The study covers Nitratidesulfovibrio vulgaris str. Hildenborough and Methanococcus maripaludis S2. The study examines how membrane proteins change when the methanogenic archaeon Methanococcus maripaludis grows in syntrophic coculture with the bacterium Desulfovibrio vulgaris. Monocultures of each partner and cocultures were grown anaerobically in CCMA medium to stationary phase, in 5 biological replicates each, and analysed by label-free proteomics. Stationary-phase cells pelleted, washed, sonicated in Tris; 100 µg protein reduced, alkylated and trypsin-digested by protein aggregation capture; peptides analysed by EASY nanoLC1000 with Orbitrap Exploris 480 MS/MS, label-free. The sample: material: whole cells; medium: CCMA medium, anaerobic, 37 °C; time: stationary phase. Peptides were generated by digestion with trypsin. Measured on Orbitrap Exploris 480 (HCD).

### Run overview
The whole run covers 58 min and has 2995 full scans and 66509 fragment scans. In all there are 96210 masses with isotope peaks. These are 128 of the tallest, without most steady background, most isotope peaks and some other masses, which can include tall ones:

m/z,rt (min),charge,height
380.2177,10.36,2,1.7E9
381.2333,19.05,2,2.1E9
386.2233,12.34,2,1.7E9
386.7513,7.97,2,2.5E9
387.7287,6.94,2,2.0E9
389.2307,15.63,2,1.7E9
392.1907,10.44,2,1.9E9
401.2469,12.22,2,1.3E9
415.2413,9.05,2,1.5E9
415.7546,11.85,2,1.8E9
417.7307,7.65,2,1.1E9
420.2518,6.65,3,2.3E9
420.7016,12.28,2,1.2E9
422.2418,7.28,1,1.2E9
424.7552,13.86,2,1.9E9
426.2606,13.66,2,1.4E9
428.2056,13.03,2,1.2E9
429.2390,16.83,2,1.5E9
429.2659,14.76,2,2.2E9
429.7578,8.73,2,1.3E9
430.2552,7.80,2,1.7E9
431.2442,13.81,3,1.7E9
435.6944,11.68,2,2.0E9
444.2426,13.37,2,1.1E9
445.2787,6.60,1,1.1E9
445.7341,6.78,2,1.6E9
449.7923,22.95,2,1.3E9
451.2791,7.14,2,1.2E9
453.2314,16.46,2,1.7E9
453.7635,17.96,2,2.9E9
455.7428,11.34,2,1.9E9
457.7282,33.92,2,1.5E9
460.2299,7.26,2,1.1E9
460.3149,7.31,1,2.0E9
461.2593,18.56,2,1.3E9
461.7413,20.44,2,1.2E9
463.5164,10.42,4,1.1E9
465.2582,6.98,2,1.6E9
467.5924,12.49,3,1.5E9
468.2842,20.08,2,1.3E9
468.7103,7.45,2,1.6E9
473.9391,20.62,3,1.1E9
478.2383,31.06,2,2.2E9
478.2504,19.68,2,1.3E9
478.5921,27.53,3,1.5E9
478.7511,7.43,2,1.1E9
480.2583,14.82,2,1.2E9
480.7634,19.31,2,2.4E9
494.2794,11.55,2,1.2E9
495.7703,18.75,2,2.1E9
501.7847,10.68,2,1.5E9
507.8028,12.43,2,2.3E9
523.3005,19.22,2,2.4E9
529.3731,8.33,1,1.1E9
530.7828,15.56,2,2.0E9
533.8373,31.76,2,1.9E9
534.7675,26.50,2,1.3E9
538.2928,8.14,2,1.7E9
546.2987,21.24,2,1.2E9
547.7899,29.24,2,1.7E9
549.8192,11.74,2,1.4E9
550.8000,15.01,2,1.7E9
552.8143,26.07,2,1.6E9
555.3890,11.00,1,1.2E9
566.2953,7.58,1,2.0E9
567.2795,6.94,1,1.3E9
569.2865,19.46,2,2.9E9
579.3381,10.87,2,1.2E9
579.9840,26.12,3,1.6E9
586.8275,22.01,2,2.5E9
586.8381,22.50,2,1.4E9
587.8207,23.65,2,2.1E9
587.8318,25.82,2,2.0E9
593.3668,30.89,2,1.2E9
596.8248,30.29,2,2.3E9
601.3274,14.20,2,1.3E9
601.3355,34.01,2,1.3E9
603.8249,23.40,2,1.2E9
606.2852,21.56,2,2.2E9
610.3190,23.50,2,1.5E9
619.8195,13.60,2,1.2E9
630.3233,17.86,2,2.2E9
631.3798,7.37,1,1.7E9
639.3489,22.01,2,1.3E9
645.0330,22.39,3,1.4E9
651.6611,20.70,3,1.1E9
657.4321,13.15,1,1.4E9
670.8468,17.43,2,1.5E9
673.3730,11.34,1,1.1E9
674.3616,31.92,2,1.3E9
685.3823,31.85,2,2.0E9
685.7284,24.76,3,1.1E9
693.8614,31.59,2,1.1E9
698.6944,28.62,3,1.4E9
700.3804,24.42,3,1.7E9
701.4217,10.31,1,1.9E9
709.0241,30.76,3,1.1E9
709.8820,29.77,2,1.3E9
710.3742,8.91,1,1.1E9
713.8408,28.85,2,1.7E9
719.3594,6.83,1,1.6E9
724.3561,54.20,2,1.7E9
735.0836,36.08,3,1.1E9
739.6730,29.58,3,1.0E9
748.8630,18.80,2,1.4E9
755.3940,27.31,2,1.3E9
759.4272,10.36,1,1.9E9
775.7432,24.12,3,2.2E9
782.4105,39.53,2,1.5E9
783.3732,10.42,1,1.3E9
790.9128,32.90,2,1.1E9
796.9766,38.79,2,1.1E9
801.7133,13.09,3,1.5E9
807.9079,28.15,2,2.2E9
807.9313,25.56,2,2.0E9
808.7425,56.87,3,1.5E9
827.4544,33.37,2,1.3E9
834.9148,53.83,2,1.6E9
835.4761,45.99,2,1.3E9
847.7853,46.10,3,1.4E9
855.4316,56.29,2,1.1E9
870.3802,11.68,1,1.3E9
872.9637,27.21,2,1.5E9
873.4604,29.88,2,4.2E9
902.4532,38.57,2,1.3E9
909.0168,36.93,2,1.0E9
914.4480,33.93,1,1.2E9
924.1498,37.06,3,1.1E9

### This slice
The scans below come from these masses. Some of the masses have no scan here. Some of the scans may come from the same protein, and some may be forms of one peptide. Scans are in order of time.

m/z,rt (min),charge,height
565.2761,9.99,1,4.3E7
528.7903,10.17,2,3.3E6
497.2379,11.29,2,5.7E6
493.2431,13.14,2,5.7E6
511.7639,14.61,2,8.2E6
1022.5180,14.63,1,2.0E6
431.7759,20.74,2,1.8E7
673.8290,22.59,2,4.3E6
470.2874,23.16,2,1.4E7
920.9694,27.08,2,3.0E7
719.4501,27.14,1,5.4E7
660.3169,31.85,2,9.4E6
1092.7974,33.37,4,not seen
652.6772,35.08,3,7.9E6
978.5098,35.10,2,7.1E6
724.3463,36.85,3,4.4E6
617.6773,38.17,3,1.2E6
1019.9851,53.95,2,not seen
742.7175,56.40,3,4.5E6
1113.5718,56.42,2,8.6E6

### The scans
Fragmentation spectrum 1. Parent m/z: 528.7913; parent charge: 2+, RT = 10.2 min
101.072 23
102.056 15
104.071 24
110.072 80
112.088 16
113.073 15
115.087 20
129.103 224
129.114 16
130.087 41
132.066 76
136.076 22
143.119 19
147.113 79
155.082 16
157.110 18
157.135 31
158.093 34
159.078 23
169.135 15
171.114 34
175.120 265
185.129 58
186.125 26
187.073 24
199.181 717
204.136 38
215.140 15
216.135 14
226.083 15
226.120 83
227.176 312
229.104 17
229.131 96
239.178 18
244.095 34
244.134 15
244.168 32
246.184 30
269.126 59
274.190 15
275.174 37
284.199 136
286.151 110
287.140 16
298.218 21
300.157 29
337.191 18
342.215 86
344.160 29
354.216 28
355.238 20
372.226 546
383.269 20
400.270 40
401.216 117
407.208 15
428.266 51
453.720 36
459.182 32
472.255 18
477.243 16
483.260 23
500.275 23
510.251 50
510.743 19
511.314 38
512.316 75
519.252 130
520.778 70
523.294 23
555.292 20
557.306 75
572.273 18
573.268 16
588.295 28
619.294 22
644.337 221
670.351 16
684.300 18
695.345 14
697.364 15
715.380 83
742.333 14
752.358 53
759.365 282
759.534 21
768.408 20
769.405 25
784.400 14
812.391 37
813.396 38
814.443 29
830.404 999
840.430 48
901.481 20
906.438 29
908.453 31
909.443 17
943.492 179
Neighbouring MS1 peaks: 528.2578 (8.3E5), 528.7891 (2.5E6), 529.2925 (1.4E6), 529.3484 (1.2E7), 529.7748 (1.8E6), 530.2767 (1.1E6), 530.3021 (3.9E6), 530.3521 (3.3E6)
Peptide call: LLADSGQPQK
Assignment confidence: very strong, 99%
Annotated peaks:
* 147.11 = y1
* 275.17 = y2
* 372.23 = y3
* 557.31 = y5
* 644.34 = y6
* 759.37 = y7
* 830.40 = y8
* 943.49 = y9
* 227.18 = b2
* 298.22 = b3
* 500.28 = b5
* 129.10 = y1-H2O
* 130.09 = y1-NH3
* 354.22 = y3-H2O
* 483.26 = y4-NH3
* 742.33 = y7-NH3
* 812.39 = y8-H2O
* 199.18 = a2
* 157.14 = int LA-CO
* 159.08 = int AD-CO
* 185.13 = int LA
* 187.07 = int AD
* 226.12 = int QP
* 300.16 = int LAD
* 101.07 = Q immonium
* 813.40 = y8-H2O iso1

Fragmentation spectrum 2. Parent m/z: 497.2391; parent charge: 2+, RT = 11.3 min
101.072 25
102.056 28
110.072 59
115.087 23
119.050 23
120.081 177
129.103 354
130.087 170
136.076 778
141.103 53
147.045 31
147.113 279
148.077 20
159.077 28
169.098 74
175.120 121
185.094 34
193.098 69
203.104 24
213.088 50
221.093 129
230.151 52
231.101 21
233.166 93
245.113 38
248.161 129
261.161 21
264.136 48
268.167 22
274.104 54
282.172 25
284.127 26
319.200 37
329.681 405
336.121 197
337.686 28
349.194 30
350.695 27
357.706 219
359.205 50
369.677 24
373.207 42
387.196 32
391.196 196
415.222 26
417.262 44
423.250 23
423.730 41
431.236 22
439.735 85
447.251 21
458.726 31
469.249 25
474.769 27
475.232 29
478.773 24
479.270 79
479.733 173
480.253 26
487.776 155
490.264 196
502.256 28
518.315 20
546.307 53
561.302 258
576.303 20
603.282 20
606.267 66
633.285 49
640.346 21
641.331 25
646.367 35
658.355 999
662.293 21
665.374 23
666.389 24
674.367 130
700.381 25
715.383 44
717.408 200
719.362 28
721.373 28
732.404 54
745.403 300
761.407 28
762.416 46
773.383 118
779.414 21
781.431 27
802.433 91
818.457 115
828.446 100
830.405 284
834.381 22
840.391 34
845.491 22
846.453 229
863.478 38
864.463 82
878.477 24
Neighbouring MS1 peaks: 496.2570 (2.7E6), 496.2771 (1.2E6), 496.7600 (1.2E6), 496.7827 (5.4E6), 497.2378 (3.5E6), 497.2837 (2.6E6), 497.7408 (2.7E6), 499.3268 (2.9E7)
Peptide call: YGDPAVSER
Assignment confidence: very strong, 99%
Annotated peaks:
* 175.12 = y1
* 391.20 = y3
* 490.26 = y4
* 561.30 = y5
* 658.36 = y6
* 329.68 = y6^2+
* 773.38 = y7
* 387.20 = y7^2+
* 830.41 = y8
* 221.09 = b2
* 336.12 = b3
* 603.28 = b6
* 640.35 = y6-H2O
* 641.33 = y6-NH3
* 193.10 = a2
* 141.10 = int PA-CO
* 169.10 = int PA
* 185.09 = int DP-CO
* 213.09 = int DP
* 268.17 = int PAV
* 284.13 = int DPA
* 102.06 = E immonium
* 136.08 = Y immonium
Likely also present: TGDIMENGR, charge 2, m/z 496.73; its peaks: b2 159.08, b3 274.10, y4 475.23, y5 606.27, y7 834.38

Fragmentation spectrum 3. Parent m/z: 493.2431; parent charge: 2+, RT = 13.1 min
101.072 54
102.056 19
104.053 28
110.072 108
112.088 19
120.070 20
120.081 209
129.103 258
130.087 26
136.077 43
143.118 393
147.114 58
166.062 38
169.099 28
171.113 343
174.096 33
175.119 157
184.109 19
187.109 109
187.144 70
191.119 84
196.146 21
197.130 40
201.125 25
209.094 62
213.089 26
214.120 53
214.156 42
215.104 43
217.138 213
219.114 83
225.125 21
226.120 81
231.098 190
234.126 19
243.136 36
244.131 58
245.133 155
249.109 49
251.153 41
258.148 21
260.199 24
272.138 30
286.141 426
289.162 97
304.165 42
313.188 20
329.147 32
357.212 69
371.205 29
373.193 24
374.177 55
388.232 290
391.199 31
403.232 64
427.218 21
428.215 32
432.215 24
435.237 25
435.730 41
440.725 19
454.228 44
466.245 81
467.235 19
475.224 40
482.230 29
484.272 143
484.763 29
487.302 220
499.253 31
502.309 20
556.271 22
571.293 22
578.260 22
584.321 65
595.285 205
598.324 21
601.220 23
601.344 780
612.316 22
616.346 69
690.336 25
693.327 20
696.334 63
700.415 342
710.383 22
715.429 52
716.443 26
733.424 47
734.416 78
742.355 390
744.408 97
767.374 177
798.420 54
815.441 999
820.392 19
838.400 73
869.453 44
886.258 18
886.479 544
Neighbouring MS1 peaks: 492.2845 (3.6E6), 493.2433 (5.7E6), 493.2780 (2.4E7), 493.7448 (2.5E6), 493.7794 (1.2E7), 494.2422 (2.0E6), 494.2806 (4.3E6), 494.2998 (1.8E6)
Peptide call: FAATYQER
Assignment confidence: strong, 90%
Annotated peaks:
* 175.12 = y1
* 304.17 = y2
* 595.29 = y4
* 696.33 = y5
* 767.37 = y6
* 838.40 = y7
* 219.11 = b2
* 391.20 = b4
* 578.26 = y4-NH3
* 820.39 = y7-H2O
* 272.14 = b3-H2O
* 191.12 = a2
* 101.07 = Q immonium
* 102.06 = E immonium
* 112.09 = R-NH3 immonium
* 120.08 = F immonium
* 136.08 = Y immonium
Likely also present: VADVNVVNR, charge 2, m/z 493.28; its peaks: b2 171.11, b3 286.14, y2 289.16, y3 388.23, y4 487.30, b5 499.25, b6 598.32, y5 601.34, y6 700.42, y7 815.44, y8 886.48

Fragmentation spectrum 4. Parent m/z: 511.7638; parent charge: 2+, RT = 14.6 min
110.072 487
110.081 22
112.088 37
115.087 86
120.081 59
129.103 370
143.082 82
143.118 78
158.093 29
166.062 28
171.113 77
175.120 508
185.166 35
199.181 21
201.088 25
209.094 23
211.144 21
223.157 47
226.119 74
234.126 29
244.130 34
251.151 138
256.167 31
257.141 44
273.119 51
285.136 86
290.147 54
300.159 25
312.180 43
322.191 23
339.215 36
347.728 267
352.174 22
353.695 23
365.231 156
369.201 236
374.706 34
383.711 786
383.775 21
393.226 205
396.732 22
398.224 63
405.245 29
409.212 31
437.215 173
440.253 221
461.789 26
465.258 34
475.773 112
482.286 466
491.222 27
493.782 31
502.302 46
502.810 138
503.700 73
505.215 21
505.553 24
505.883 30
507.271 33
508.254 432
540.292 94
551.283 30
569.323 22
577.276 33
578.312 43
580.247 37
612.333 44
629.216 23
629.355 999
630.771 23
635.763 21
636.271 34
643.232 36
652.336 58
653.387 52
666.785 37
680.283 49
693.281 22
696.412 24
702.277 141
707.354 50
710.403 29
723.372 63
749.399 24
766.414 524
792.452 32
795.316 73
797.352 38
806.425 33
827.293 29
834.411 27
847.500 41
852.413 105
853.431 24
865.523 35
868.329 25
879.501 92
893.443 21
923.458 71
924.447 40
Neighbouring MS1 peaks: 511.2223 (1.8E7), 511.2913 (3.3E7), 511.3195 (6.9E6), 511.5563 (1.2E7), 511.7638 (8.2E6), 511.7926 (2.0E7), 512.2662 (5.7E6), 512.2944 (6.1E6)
Peptide call: VAEATAAFDK
Assignment confidence: strong, 90%
Annotated peaks:
* 409.21 = y3
* 551.28 = y5
* 652.34 = y6
* 723.37 = y7
* 852.41 = y8
* 923.46 = y9
* 171.11 = b2
* 300.16 = b3
* 129.10 = y1-H2O
* 244.13 = y2-H2O
* 834.41 = y8-H2O
* 143.12 = a2
* 120.08 = F immonium
Likely also present: AALHFLGHR, charge 2, m/z 511.29; its peaks: b2 143.08, y1 175.12, b3 256.17, y2 312.18, y3 369.20, b4 393.23, y4 482.29, y5 629.36, b7 710.40, y6 766.41, y7 879.50

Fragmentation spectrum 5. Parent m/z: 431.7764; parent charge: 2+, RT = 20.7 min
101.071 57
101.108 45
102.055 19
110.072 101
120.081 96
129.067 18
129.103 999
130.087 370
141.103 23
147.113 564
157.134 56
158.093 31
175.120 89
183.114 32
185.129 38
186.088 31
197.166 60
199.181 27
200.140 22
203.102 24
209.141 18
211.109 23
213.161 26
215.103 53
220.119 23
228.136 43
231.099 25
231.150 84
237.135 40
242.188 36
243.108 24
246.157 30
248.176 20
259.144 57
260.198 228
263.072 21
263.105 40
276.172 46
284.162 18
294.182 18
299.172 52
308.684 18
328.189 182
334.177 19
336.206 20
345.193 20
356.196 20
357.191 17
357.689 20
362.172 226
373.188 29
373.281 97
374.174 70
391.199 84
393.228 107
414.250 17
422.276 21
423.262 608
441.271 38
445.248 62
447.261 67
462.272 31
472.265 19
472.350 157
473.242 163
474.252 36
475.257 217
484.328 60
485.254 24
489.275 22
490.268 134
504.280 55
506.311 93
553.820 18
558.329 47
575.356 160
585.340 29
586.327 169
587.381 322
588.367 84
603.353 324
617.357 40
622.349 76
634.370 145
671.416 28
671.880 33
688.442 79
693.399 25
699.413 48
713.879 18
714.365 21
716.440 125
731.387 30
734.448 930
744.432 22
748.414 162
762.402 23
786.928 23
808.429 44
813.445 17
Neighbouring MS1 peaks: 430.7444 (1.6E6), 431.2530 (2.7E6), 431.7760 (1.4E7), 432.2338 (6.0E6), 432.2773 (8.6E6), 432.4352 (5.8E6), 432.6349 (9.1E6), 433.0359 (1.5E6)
Peptide call: KFDVLIK
Assignment confidence: very strong, 99%
Annotated peaks:
* 147.11 = y1
* 260.20 = y2
* 373.28 = y3
* 472.35 = y4
* 587.38 = y5
* 734.45 = y6
* 276.17 = b2
* 391.20 = b3
* 490.27 = b4
* 603.35 = b5
* 716.44 = b6
* 129.10 = y1-H2O
* 130.09 = y1-NH3
* 242.19 = y2-H2O
* 259.14 = b2-NH3
* 373.19 = b3-H2O
* 374.17 = b3-NH3
* 473.24 = b4-NH3
* 585.34 = b5-H2O
* 586.33 = b5-NH3
* 699.41 = b6-NH3
* 101.11 = a1
* 248.18 = a2
* 462.27 = a4
* 575.36 = a5
* 688.44 = a6
* 423.26 = p-NH3^2+
* 213.16 = int VL
* 215.10 = int DV
* 263.11 = int FD
* 328.19 = int DVL
* 362.17 = int FDV
* 441.27 = int DVLI
* 475.26 = int FDVL
* 120.08 = F immonium
Likely also present: ALNASGATEVHVAKDAAEKFK, charge 5, m/z 432.23; its peaks: b2 185.13, y2 294.18, b3 299.17, y3 422.28, y6 693.40, y7 808.43

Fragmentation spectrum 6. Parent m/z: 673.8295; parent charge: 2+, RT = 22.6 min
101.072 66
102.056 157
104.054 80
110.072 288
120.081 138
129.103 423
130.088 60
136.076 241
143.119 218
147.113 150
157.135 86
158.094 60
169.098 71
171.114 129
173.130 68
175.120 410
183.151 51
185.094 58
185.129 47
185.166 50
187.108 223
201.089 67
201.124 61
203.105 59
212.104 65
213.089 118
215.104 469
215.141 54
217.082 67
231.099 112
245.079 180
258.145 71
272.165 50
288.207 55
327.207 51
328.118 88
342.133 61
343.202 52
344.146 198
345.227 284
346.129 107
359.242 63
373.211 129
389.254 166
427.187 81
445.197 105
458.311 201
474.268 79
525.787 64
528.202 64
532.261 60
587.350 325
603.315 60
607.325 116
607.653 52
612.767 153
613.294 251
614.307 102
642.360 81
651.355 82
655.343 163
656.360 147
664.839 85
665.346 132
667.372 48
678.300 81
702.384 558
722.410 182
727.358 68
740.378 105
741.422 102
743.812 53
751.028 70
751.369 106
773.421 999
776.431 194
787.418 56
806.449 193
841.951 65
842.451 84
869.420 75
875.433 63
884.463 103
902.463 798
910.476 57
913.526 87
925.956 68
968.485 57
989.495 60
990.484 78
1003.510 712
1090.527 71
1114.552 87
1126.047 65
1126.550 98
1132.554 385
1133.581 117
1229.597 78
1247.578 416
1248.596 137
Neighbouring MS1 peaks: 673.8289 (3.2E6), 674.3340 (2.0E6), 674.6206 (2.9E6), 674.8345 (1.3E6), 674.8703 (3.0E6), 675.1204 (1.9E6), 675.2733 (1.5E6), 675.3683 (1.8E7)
Peptide call: VDETEADEIGLR
Assignment confidence: very strong, 99%
Annotated peaks:
* 175.12 = y1
* 288.21 = y2
* 345.23 = y3
* 458.31 = y4
* 587.35 = y5
* 702.38 = y6
* 773.42 = y7
* 902.46 = y8
* 1003.51 = y9
* 1132.55 = y10
* 1247.58 = y11
* 215.10 = b2
* 344.15 = b3
* 445.20 = b4
* 158.09 = y1-NH3
* 1114.55 = y10-H2O
* 427.19 = b4-H2O
* 187.11 = a2
* 143.12 = int IG-CO
* 171.11 = int IG
* 201.09 = int EA
* 203.11 = int ET-CO
* 213.09 = int ET-H2O
* 217.08 = int DE-CO
* 231.10 = int ET
* 245.08 = int DE
* 328.12 = int DET-H2O
* 346.13 = int DET
* 102.06 = E immonium

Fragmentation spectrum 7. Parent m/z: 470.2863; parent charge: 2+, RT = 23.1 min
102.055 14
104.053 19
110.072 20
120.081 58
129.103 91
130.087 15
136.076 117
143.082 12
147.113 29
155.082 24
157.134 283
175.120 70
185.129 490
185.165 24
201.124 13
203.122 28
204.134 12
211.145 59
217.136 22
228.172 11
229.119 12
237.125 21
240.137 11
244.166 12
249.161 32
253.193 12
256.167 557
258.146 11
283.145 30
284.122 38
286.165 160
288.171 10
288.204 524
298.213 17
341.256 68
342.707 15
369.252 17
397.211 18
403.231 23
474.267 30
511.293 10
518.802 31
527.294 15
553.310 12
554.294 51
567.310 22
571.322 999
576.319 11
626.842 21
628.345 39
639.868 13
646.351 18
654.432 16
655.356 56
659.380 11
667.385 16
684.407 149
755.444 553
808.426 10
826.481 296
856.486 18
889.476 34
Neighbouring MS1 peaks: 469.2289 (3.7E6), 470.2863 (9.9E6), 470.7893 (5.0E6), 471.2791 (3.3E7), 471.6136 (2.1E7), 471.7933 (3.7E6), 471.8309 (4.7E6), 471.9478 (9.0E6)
Peptide call: IAALPADIR
Assignment confidence: very strong, 99%
Annotated peaks:
* 175.12 = y1
* 288.20 = y2
* 403.23 = y3
* 474.27 = y4
* 571.32 = y5
* 286.17 = y5^2+
* 684.41 = y6
* 342.71 = y6^2+
* 755.44 = y7
* 826.48 = y8
* 185.13 = b2
* 256.17 = b3
* 369.25 = b4
* 553.31 = y5-H2O
* 554.29 = y5-NH3
* 667.39 = y6-NH3
* 157.13 = a2
* 228.17 = a3
* 341.26 = a4
* 143.08 = int AA
* 201.12 = int DI-CO
* 211.15 = int LP
* 229.12 = int DI
* 397.21 = int LPAD

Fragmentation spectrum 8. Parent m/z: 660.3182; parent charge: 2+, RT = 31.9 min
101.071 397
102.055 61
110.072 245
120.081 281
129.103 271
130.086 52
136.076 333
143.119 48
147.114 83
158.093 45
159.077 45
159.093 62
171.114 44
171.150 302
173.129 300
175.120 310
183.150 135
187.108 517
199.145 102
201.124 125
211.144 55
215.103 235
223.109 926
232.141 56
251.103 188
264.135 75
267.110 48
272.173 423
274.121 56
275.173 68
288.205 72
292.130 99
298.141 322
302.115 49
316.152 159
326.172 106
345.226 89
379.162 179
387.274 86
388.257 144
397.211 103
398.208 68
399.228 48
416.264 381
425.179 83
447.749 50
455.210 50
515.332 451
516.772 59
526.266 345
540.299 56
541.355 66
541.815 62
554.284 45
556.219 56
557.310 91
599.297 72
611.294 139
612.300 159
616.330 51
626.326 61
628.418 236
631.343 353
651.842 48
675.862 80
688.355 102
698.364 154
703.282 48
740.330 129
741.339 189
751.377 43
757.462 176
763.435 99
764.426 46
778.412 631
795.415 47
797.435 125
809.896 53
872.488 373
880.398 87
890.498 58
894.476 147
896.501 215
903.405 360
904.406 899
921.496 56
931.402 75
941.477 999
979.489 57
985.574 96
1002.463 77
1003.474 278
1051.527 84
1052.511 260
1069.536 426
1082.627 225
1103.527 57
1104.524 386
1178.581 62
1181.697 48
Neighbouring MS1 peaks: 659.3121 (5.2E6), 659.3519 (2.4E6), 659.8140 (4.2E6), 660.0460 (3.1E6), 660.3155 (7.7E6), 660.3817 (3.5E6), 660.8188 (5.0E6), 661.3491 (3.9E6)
Peptide call: SYQYFDEVLR
Assignment confidence: very strong, 99%
Annotated peaks:
* 175.12 = y1
* 288.21 = y2
* 387.27 = y3
* 631.34 = y5
* 778.41 = y6
* 941.48 = y7
* 1069.54 = y8
* 251.10 = b2
* 379.16 = b3
* 158.09 = y1-NH3
* 1051.53 = y8-H2O
* 1052.51 = y8-NH3
* 526.27 = y8-H2O^2+
* 223.11 = a2
* 101.07 = Q immonium
* 102.06 = E immonium
* 120.08 = F immonium
* 136.08 = Y immonium
Likely also present: DVTVYESWYR, charge 2, m/z 659.31; its peaks: b2 215.10, b3 316.15, y4 611.29, y6 903.41, y8 1103.53

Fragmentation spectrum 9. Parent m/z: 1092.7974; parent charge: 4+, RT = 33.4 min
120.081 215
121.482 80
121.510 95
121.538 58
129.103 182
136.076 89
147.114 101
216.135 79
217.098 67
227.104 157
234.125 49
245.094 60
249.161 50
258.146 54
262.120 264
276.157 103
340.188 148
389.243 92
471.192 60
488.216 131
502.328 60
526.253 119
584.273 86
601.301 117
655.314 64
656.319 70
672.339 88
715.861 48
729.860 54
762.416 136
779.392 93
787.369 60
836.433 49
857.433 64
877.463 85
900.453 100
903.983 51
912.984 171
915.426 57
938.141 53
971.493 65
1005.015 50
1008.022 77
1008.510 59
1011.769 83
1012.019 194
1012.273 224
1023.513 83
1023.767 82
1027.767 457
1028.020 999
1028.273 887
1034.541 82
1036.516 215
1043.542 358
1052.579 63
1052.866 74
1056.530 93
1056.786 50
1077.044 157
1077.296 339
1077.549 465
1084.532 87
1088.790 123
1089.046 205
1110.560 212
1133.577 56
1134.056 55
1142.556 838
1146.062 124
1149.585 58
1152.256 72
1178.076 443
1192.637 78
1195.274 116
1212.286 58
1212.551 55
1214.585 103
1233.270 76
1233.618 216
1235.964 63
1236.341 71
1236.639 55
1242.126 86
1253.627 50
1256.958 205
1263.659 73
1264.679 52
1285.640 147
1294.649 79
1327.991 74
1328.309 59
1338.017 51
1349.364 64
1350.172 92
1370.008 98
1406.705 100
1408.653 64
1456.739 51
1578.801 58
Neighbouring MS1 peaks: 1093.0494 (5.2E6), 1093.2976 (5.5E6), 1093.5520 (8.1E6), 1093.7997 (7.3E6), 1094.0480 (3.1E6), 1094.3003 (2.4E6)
Peptide call: no confident match

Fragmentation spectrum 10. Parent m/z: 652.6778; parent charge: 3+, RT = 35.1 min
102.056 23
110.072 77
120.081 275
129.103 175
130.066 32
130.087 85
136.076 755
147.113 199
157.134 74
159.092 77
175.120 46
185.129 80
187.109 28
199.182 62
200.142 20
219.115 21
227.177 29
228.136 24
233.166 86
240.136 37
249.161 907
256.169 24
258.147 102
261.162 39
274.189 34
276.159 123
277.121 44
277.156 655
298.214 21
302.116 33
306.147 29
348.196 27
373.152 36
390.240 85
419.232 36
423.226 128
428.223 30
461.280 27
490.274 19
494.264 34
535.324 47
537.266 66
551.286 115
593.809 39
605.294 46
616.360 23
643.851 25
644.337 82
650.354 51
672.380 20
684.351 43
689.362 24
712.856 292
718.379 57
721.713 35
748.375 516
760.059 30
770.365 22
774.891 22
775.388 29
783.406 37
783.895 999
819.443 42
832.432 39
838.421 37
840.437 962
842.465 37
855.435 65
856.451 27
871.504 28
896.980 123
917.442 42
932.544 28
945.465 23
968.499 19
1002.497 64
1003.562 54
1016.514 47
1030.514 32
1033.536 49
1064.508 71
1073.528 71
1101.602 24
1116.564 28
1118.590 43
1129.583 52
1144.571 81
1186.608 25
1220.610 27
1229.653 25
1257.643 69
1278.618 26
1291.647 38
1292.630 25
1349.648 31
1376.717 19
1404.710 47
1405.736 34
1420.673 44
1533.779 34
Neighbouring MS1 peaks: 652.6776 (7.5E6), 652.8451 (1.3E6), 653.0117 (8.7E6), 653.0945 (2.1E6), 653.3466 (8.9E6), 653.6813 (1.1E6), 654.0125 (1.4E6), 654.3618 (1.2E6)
Peptide call: YLIAAGFRPEGMVGAFEK
Assignment confidence: very strong, 99%
Annotated peaks:
* 147.11 = y1
* 276.16 = y2
* 423.23 = y3
* 494.26 = y4
* 551.29 = y5
* 650.35 = y6
* 838.42 = y8
* 1064.51 = y10
* 1220.61 = y11
* 684.35 = y12^2+
* 712.86 = y13^2+
* 748.38 = y14^2+
* 783.90 = y15^2+
* 840.44 = y16^2+
* 896.98 = y17^2+
* 277.16 = b2
* 390.24 = b3
* 461.28 = b4
* 1405.74 = b13
* 129.10 = y1-H2O
* 130.09 = y1-NH3
* 258.15 = y2-H2O
* 130.07 = y2-NH3^2+
* 774.89 = y15-H2O^2+
* 775.39 = y15-NH3^2+
* 249.16 = a2
* 157.13 = int IA-CO
* 185.13 = int IA
* 199.18 = int LI-CO
* 219.12 = int AF
* 227.18 = int LI
* 228.14 = int VGA
* 256.17 = int IAA
* 277.12 = int FE
* 298.21 = int LIA
* 102.06 = E immonium
* 120.08 = F immonium
* 136.08 = Y immonium

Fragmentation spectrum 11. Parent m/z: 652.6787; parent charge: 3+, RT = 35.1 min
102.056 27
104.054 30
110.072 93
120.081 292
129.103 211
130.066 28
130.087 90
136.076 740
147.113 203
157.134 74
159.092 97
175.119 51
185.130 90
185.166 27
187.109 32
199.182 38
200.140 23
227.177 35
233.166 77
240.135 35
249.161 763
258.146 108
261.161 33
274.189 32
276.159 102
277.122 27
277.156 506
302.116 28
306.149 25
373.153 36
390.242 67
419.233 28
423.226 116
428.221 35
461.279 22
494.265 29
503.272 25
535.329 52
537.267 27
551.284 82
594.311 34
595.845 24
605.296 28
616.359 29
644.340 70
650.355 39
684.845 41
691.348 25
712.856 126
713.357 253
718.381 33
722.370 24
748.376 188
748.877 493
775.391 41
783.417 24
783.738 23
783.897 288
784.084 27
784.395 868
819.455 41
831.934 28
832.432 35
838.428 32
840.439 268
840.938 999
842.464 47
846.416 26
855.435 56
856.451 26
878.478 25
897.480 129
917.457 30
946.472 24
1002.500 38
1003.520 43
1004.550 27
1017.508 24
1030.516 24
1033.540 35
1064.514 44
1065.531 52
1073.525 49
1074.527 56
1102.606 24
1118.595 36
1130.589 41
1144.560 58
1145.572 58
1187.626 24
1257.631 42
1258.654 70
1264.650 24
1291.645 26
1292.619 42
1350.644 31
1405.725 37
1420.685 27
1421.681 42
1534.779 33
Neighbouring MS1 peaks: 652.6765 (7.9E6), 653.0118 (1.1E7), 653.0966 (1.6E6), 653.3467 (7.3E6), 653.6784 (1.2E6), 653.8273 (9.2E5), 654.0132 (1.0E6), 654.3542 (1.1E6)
The same precursor as scan 10 and at about the same time. The peaks in common include that scan's y5, y6, y8, y10, y13^2+, y14^2+, y15^2+ and y16^2+.
Peptide call: YLIAAGFRPEGMVGAFEK
Assignment confidence: very strong, 99%
Annotated peaks:
* 147.11 = y1
* 276.16 = y2
* 423.23 = y3
* 494.27 = y4
* 551.28 = y5
* 650.36 = y6
* 838.43 = y8
* 1064.51 = y10
* 712.86 = y13^2+
* 748.38 = y14^2+
* 783.90 = y15^2+
* 840.44 = y16^2+
* 277.16 = b2
* 390.24 = b3
* 461.28 = b4
* 1118.60 = b10
* 1405.73 = b13
* 840.94 = b16^2+
* 129.10 = y1-H2O
* 130.09 = y1-NH3
* 258.15 = y2-H2O
* 130.07 = y2-NH3^2+
* 1350.64 = y12-NH3
* 775.39 = y15-NH3^2+
* 831.93 = b16-H2O^2+
* 832.43 = b16-NH3^2+
* 249.16 = a2
* 157.13 = int IA-CO
* 185.13 = int IA
* 199.18 = int LI-CO
* 227.18 = int LI
* 277.12 = int FE
* 102.06 = E immonium
* 104.05 = M immonium
* 120.08 = F immonium
* 136.08 = Y immonium

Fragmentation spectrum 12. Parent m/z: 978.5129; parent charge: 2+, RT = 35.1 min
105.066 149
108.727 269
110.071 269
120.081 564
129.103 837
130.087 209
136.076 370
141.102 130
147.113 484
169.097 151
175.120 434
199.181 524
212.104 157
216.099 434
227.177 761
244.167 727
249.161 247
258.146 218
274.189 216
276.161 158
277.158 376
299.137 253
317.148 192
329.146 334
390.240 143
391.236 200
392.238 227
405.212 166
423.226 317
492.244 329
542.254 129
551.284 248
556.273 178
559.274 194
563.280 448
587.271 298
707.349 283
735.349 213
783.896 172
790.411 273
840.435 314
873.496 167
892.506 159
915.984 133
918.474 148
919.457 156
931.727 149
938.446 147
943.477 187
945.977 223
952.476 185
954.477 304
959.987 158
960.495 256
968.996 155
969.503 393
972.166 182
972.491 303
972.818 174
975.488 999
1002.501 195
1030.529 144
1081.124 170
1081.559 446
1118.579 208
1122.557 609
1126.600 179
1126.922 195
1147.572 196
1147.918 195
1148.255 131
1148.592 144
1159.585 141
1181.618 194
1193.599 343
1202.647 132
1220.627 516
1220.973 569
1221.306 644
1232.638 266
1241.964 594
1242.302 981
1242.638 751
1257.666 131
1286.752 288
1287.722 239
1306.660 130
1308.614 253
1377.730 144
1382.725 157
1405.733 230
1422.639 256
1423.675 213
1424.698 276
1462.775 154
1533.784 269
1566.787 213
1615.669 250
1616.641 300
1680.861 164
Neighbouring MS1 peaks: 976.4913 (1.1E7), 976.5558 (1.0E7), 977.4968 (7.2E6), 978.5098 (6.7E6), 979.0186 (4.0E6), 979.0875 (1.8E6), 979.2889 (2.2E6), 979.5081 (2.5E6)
Same neutral mass as scan 10, at another charge and at about the same time. Recurring here: scan 10's b13, y1, y2, y3, y5, y11, y15^2+ and y16^2+.
Peptide call: YLIAAGFRPEGMVGAFEK
Assignment confidence: very strong, 99%
Annotated peaks:
* 147.11 = y1
* 276.16 = y2
* 423.23 = y3
* 551.28 = y5
* 1220.63 = y11
* 1424.70 = y13
* 1566.79 = y15
* 783.90 = y15^2+
* 840.44 = y16^2+
* 277.16 = b2
* 390.24 = b3
* 892.51 = b8
* 1118.58 = b10
* 1306.66 = b12
* 1405.73 = b13
* 1462.78 = b14
* 1533.78 = b15
* 1680.86 = b16
* 129.10 = y1-H2O
* 130.09 = y1-NH3
* 258.15 = y2-H2O
* 405.21 = y3-H2O
* 249.16 = a2
* 969.50 = p-H2O^2+
* 120.08 = F immonium
* 136.08 = Y immonium

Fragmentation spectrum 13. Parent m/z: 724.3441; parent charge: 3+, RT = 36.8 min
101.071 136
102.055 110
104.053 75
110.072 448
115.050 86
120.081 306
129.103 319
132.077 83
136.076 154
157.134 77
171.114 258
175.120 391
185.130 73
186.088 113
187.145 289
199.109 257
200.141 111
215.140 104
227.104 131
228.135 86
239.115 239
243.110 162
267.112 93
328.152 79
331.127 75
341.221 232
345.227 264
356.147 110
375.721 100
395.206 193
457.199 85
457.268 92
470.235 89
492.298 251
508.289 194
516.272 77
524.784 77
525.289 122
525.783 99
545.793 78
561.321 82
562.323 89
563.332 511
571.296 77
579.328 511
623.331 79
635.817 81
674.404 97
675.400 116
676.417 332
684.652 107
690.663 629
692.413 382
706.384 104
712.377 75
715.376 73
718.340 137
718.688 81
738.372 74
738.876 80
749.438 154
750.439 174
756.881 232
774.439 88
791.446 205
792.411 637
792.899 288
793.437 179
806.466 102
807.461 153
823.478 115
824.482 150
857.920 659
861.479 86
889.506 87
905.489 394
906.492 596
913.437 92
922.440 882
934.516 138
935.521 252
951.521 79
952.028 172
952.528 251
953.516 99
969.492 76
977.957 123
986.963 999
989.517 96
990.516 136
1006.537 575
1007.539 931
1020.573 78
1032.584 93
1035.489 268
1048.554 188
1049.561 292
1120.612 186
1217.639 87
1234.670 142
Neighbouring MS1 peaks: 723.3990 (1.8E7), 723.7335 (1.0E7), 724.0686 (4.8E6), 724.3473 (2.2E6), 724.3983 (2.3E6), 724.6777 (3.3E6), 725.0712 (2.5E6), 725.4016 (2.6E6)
Peptide call: TPEEMAELERFAATYQER
Assignment confidence: strong, 90%
Annotated peaks:
* 175.12 = y1
* 571.30 = y9^2+
* 635.82 = y10^2+
* 756.88 = y12^2+
* 857.92 = y14^2+
* 922.44 = y15^2+
* 986.96 = y16^2+
* 1035.49 = y17^2+
* 690.66 = y17^3+
* 199.11 = b2
* 328.15 = b3
* 457.20 = b4
* 913.44 = y15-H2O^2+
* 977.96 = y16-H2O^2+
* 171.11 = a2
* 718.34 = p-H2O^3+
* 356.15 = int PEE
* 101.07 = Q immonium
* 102.06 = E immonium
* 104.05 = M immonium
* 120.08 = F immonium
* 136.08 = Y immonium
Likely also present: HTGVLALGGQNLTNDIAFGLR, charge 3, m/z 723.07; its peaks: b2 239.12, y3 345.23, b4 395.21, y4 492.30, b5 508.29, y5 563.33, b6 579.33, y6 676.42, b7 692.41, b8 749.44, y7 791.45, y8 905.49, b10 934.52, y9 1006.54, b11 1048.55

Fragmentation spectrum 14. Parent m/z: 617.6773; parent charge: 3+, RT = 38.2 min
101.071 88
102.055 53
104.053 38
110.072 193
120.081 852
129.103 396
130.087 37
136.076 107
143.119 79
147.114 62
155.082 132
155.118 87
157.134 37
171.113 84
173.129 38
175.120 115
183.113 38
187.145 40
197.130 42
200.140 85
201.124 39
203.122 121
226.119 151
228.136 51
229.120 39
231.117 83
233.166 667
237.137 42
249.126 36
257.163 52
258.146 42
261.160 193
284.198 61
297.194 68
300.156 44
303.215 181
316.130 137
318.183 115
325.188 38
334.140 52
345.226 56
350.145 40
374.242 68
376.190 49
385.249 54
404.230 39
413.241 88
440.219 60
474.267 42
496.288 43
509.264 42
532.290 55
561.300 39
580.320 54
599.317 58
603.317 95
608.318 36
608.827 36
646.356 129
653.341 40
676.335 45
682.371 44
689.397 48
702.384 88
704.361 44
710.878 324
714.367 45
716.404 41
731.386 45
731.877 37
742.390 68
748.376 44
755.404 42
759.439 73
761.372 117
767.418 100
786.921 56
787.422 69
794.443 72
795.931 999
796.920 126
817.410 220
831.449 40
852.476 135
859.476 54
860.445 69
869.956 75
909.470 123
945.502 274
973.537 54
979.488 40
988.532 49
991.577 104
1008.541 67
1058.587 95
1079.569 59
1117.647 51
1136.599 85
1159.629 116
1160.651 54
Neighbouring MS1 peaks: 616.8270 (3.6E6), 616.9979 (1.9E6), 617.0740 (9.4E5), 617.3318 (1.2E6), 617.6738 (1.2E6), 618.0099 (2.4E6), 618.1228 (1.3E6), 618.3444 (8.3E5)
Peptide call: FLGLGGFTIKDEVELGR
Assignment confidence: very strong, 99%
Annotated peaks:
* 175.12 = y1
* 345.23 = y3
* 474.27 = y4
* 702.38 = y6
* 817.41 = y7
* 945.50 = y8
* 1058.59 = y9
* 1159.63 = y10
* 580.32 = y10^2+
* 682.37 = y12^2+
* 710.88 = y13^2+
* 767.42 = y14^2+
* 795.93 = y15^2+
* 852.48 = y16^2+
* 261.16 = b2
* 318.18 = b3
* 786.92 = y15-H2O^2+
* 787.42 = y15-NH3^2+
* 233.17 = a2
* 143.12 = int LG-CO
* 171.11 = int LG
* 201.12 = int EV-CO
* 228.14 = int GLG
* 229.12 = int EV
* 249.13 = int FT
* 284.20 = int LGL
* 300.16 = int ELG
* 102.06 = E immonium
* 120.08 = F immonium

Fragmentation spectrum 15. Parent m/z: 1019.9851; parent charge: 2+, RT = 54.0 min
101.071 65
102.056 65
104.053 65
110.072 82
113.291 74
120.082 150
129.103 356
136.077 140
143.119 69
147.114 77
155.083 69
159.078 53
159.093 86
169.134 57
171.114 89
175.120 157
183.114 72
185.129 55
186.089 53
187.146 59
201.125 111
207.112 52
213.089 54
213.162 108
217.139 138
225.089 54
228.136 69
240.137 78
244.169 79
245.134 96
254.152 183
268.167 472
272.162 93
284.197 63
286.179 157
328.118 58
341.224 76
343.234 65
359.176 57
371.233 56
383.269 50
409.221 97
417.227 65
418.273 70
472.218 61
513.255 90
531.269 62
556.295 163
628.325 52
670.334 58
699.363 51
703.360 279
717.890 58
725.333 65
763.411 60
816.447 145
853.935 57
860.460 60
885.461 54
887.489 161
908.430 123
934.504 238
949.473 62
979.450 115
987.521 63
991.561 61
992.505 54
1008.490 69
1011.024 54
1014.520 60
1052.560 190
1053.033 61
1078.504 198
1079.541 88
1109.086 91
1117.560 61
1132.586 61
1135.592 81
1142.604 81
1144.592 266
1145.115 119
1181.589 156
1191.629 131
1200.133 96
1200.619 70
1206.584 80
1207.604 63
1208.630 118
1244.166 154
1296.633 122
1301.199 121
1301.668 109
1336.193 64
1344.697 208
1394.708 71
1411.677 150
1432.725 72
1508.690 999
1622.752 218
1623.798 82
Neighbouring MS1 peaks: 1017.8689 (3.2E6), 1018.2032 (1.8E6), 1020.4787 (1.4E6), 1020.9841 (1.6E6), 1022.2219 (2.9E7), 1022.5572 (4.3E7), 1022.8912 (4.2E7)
Peptide call: ATLMNPDDYMALFFYAR
Assignment confidence: very strong, 99%
Annotated peaks:
* 175.12 = y1
* 409.22 = y3
* 556.30 = y4
* 703.36 = y5
* 816.45 = y6
* 887.49 = y7
* 1181.59 = y9
* 1296.63 = y10
* 1508.69 = y12
* 1622.75 = y13
* 286.18 = b3
* 417.23 = b4
* 531.27 = b5
* 628.33 = b6
* 155.08 = b2-H2O
* 268.17 = b3-H2O
* 513.26 = b5-H2O
* 725.33 = b7-H2O
* 328.12 = int PDD
* 359.18 = int LMN
* 104.05 = M immonium
* 120.08 = F immonium
* 136.08 = Y immonium

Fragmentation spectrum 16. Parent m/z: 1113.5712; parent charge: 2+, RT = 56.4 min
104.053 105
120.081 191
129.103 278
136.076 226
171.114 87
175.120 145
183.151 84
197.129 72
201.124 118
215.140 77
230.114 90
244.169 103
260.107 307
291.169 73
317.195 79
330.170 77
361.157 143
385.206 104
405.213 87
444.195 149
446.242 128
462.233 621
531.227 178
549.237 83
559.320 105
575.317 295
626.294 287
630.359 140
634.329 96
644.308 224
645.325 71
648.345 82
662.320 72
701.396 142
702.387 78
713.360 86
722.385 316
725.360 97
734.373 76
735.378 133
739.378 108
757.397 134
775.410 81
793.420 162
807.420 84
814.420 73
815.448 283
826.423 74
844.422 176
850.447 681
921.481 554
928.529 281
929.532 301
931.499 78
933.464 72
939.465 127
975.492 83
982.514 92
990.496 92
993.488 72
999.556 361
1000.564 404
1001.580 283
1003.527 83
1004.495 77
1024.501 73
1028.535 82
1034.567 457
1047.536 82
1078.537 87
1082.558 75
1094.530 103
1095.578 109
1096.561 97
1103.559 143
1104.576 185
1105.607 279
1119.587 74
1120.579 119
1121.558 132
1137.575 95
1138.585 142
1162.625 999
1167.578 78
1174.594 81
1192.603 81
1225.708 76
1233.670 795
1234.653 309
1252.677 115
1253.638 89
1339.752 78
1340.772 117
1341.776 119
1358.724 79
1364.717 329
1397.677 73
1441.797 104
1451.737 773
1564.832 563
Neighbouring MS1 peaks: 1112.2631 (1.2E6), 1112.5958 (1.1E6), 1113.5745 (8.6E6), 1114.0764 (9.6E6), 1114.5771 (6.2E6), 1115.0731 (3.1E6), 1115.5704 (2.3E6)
Peptide call: MQTTSILSMAGALAGAFLGGGSGK
Assignment confidence: very strong, 99%
Annotated peaks:
* 291.17 = y3
* 405.21 = y5
* 462.23 = y6
* 575.32 = y7
* 722.39 = y8
* 793.42 = y9
* 850.45 = y10
* 921.48 = y11
* 1034.57 = y12
* 1105.61 = y13
* 1162.63 = y14
* 1233.67 = y15
* 1364.72 = y16
* 1451.74 = y17
* 1564.83 = y18
* 260.11 = b2
* 361.16 = b3
* 549.24 = b5
* 662.32 = b6
* 775.41 = b7
* 993.49 = b9
* 1121.56 = b11
* 129.10 = y1-H2O
* 975.49 = y22-NH3^2+
* 444.20 = b4-H2O
* 531.23 = b5-H2O
* 644.31 = b6-H2O
* 757.40 = b7-H2O
* 844.42 = b8-H2O
* 634.33 = a6
* 1104.58 = p-H2O^2+
* 171.11 = int LG
* 201.12 = int SI
* 230.11 = int QT
* 104.05 = M immonium
* 120.08 = F immonium

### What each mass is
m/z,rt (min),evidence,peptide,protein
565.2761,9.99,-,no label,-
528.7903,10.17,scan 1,LLADSGQPQK,TPR domain protein (Q72BQ6)
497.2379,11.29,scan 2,YGDPAVSER,TPR domain protein (Q72BQ6)
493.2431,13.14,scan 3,FAATYQER,TPR domain protein (Q72BQ6)
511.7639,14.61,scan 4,VAEATAAFDK,TPR domain protein (Q72BQ6)
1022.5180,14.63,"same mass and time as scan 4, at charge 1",VAEATAAFDK,TPR domain protein (Q72BQ6)
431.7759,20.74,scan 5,KFDVLIK,TPR domain protein (Q72BQ6)
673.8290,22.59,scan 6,VDETEADEIGLR,TPR domain protein (Q72BQ6)
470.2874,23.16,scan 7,IAALPADIR,TPR domain protein (Q72BQ6)
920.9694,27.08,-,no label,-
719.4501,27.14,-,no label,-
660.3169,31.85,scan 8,SYQYFDEVLR,TPR domain protein (Q72BQ6)
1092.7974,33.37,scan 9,no label,-
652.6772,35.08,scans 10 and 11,YLIAAGFRPEGMVGAFEK,TPR domain protein (Q72BQ6)
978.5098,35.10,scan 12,YLIAAGFRPEGMVGAFEK,TPR domain protein (Q72BQ6)
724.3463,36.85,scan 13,TPEEMAELERFAATYQER,TPR domain protein (Q72BQ6)
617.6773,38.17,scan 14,FLGLGGFTIKDEVELGR,TPR domain protein (Q72BQ6)
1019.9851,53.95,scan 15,ATLMNPDDYMALFFYAR,TPR domain protein (Q72BQ6)
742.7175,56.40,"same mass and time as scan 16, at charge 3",MQTTSILSMAGALAGAFLGGGSGK,TPR domain protein (Q72BQ6)
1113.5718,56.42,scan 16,MQTTSILSMAGALAGAFLGGGSGK,TPR domain protein (Q72BQ6)

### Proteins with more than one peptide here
- Scans 1, 2, 3, 4, 5, 6, 7, 8, 10, 11, 12, 13, 14, 15 and 16: 13 peptides of TPR domain protein (DVU_1578, Q72BQ6, Nitratidesulfovibrio vulgaris). These scans cover residues 42-65, 157-180, 201-230, 263-271, 291-299, 325-334, 369-405 and 460-477 of its 481 residues.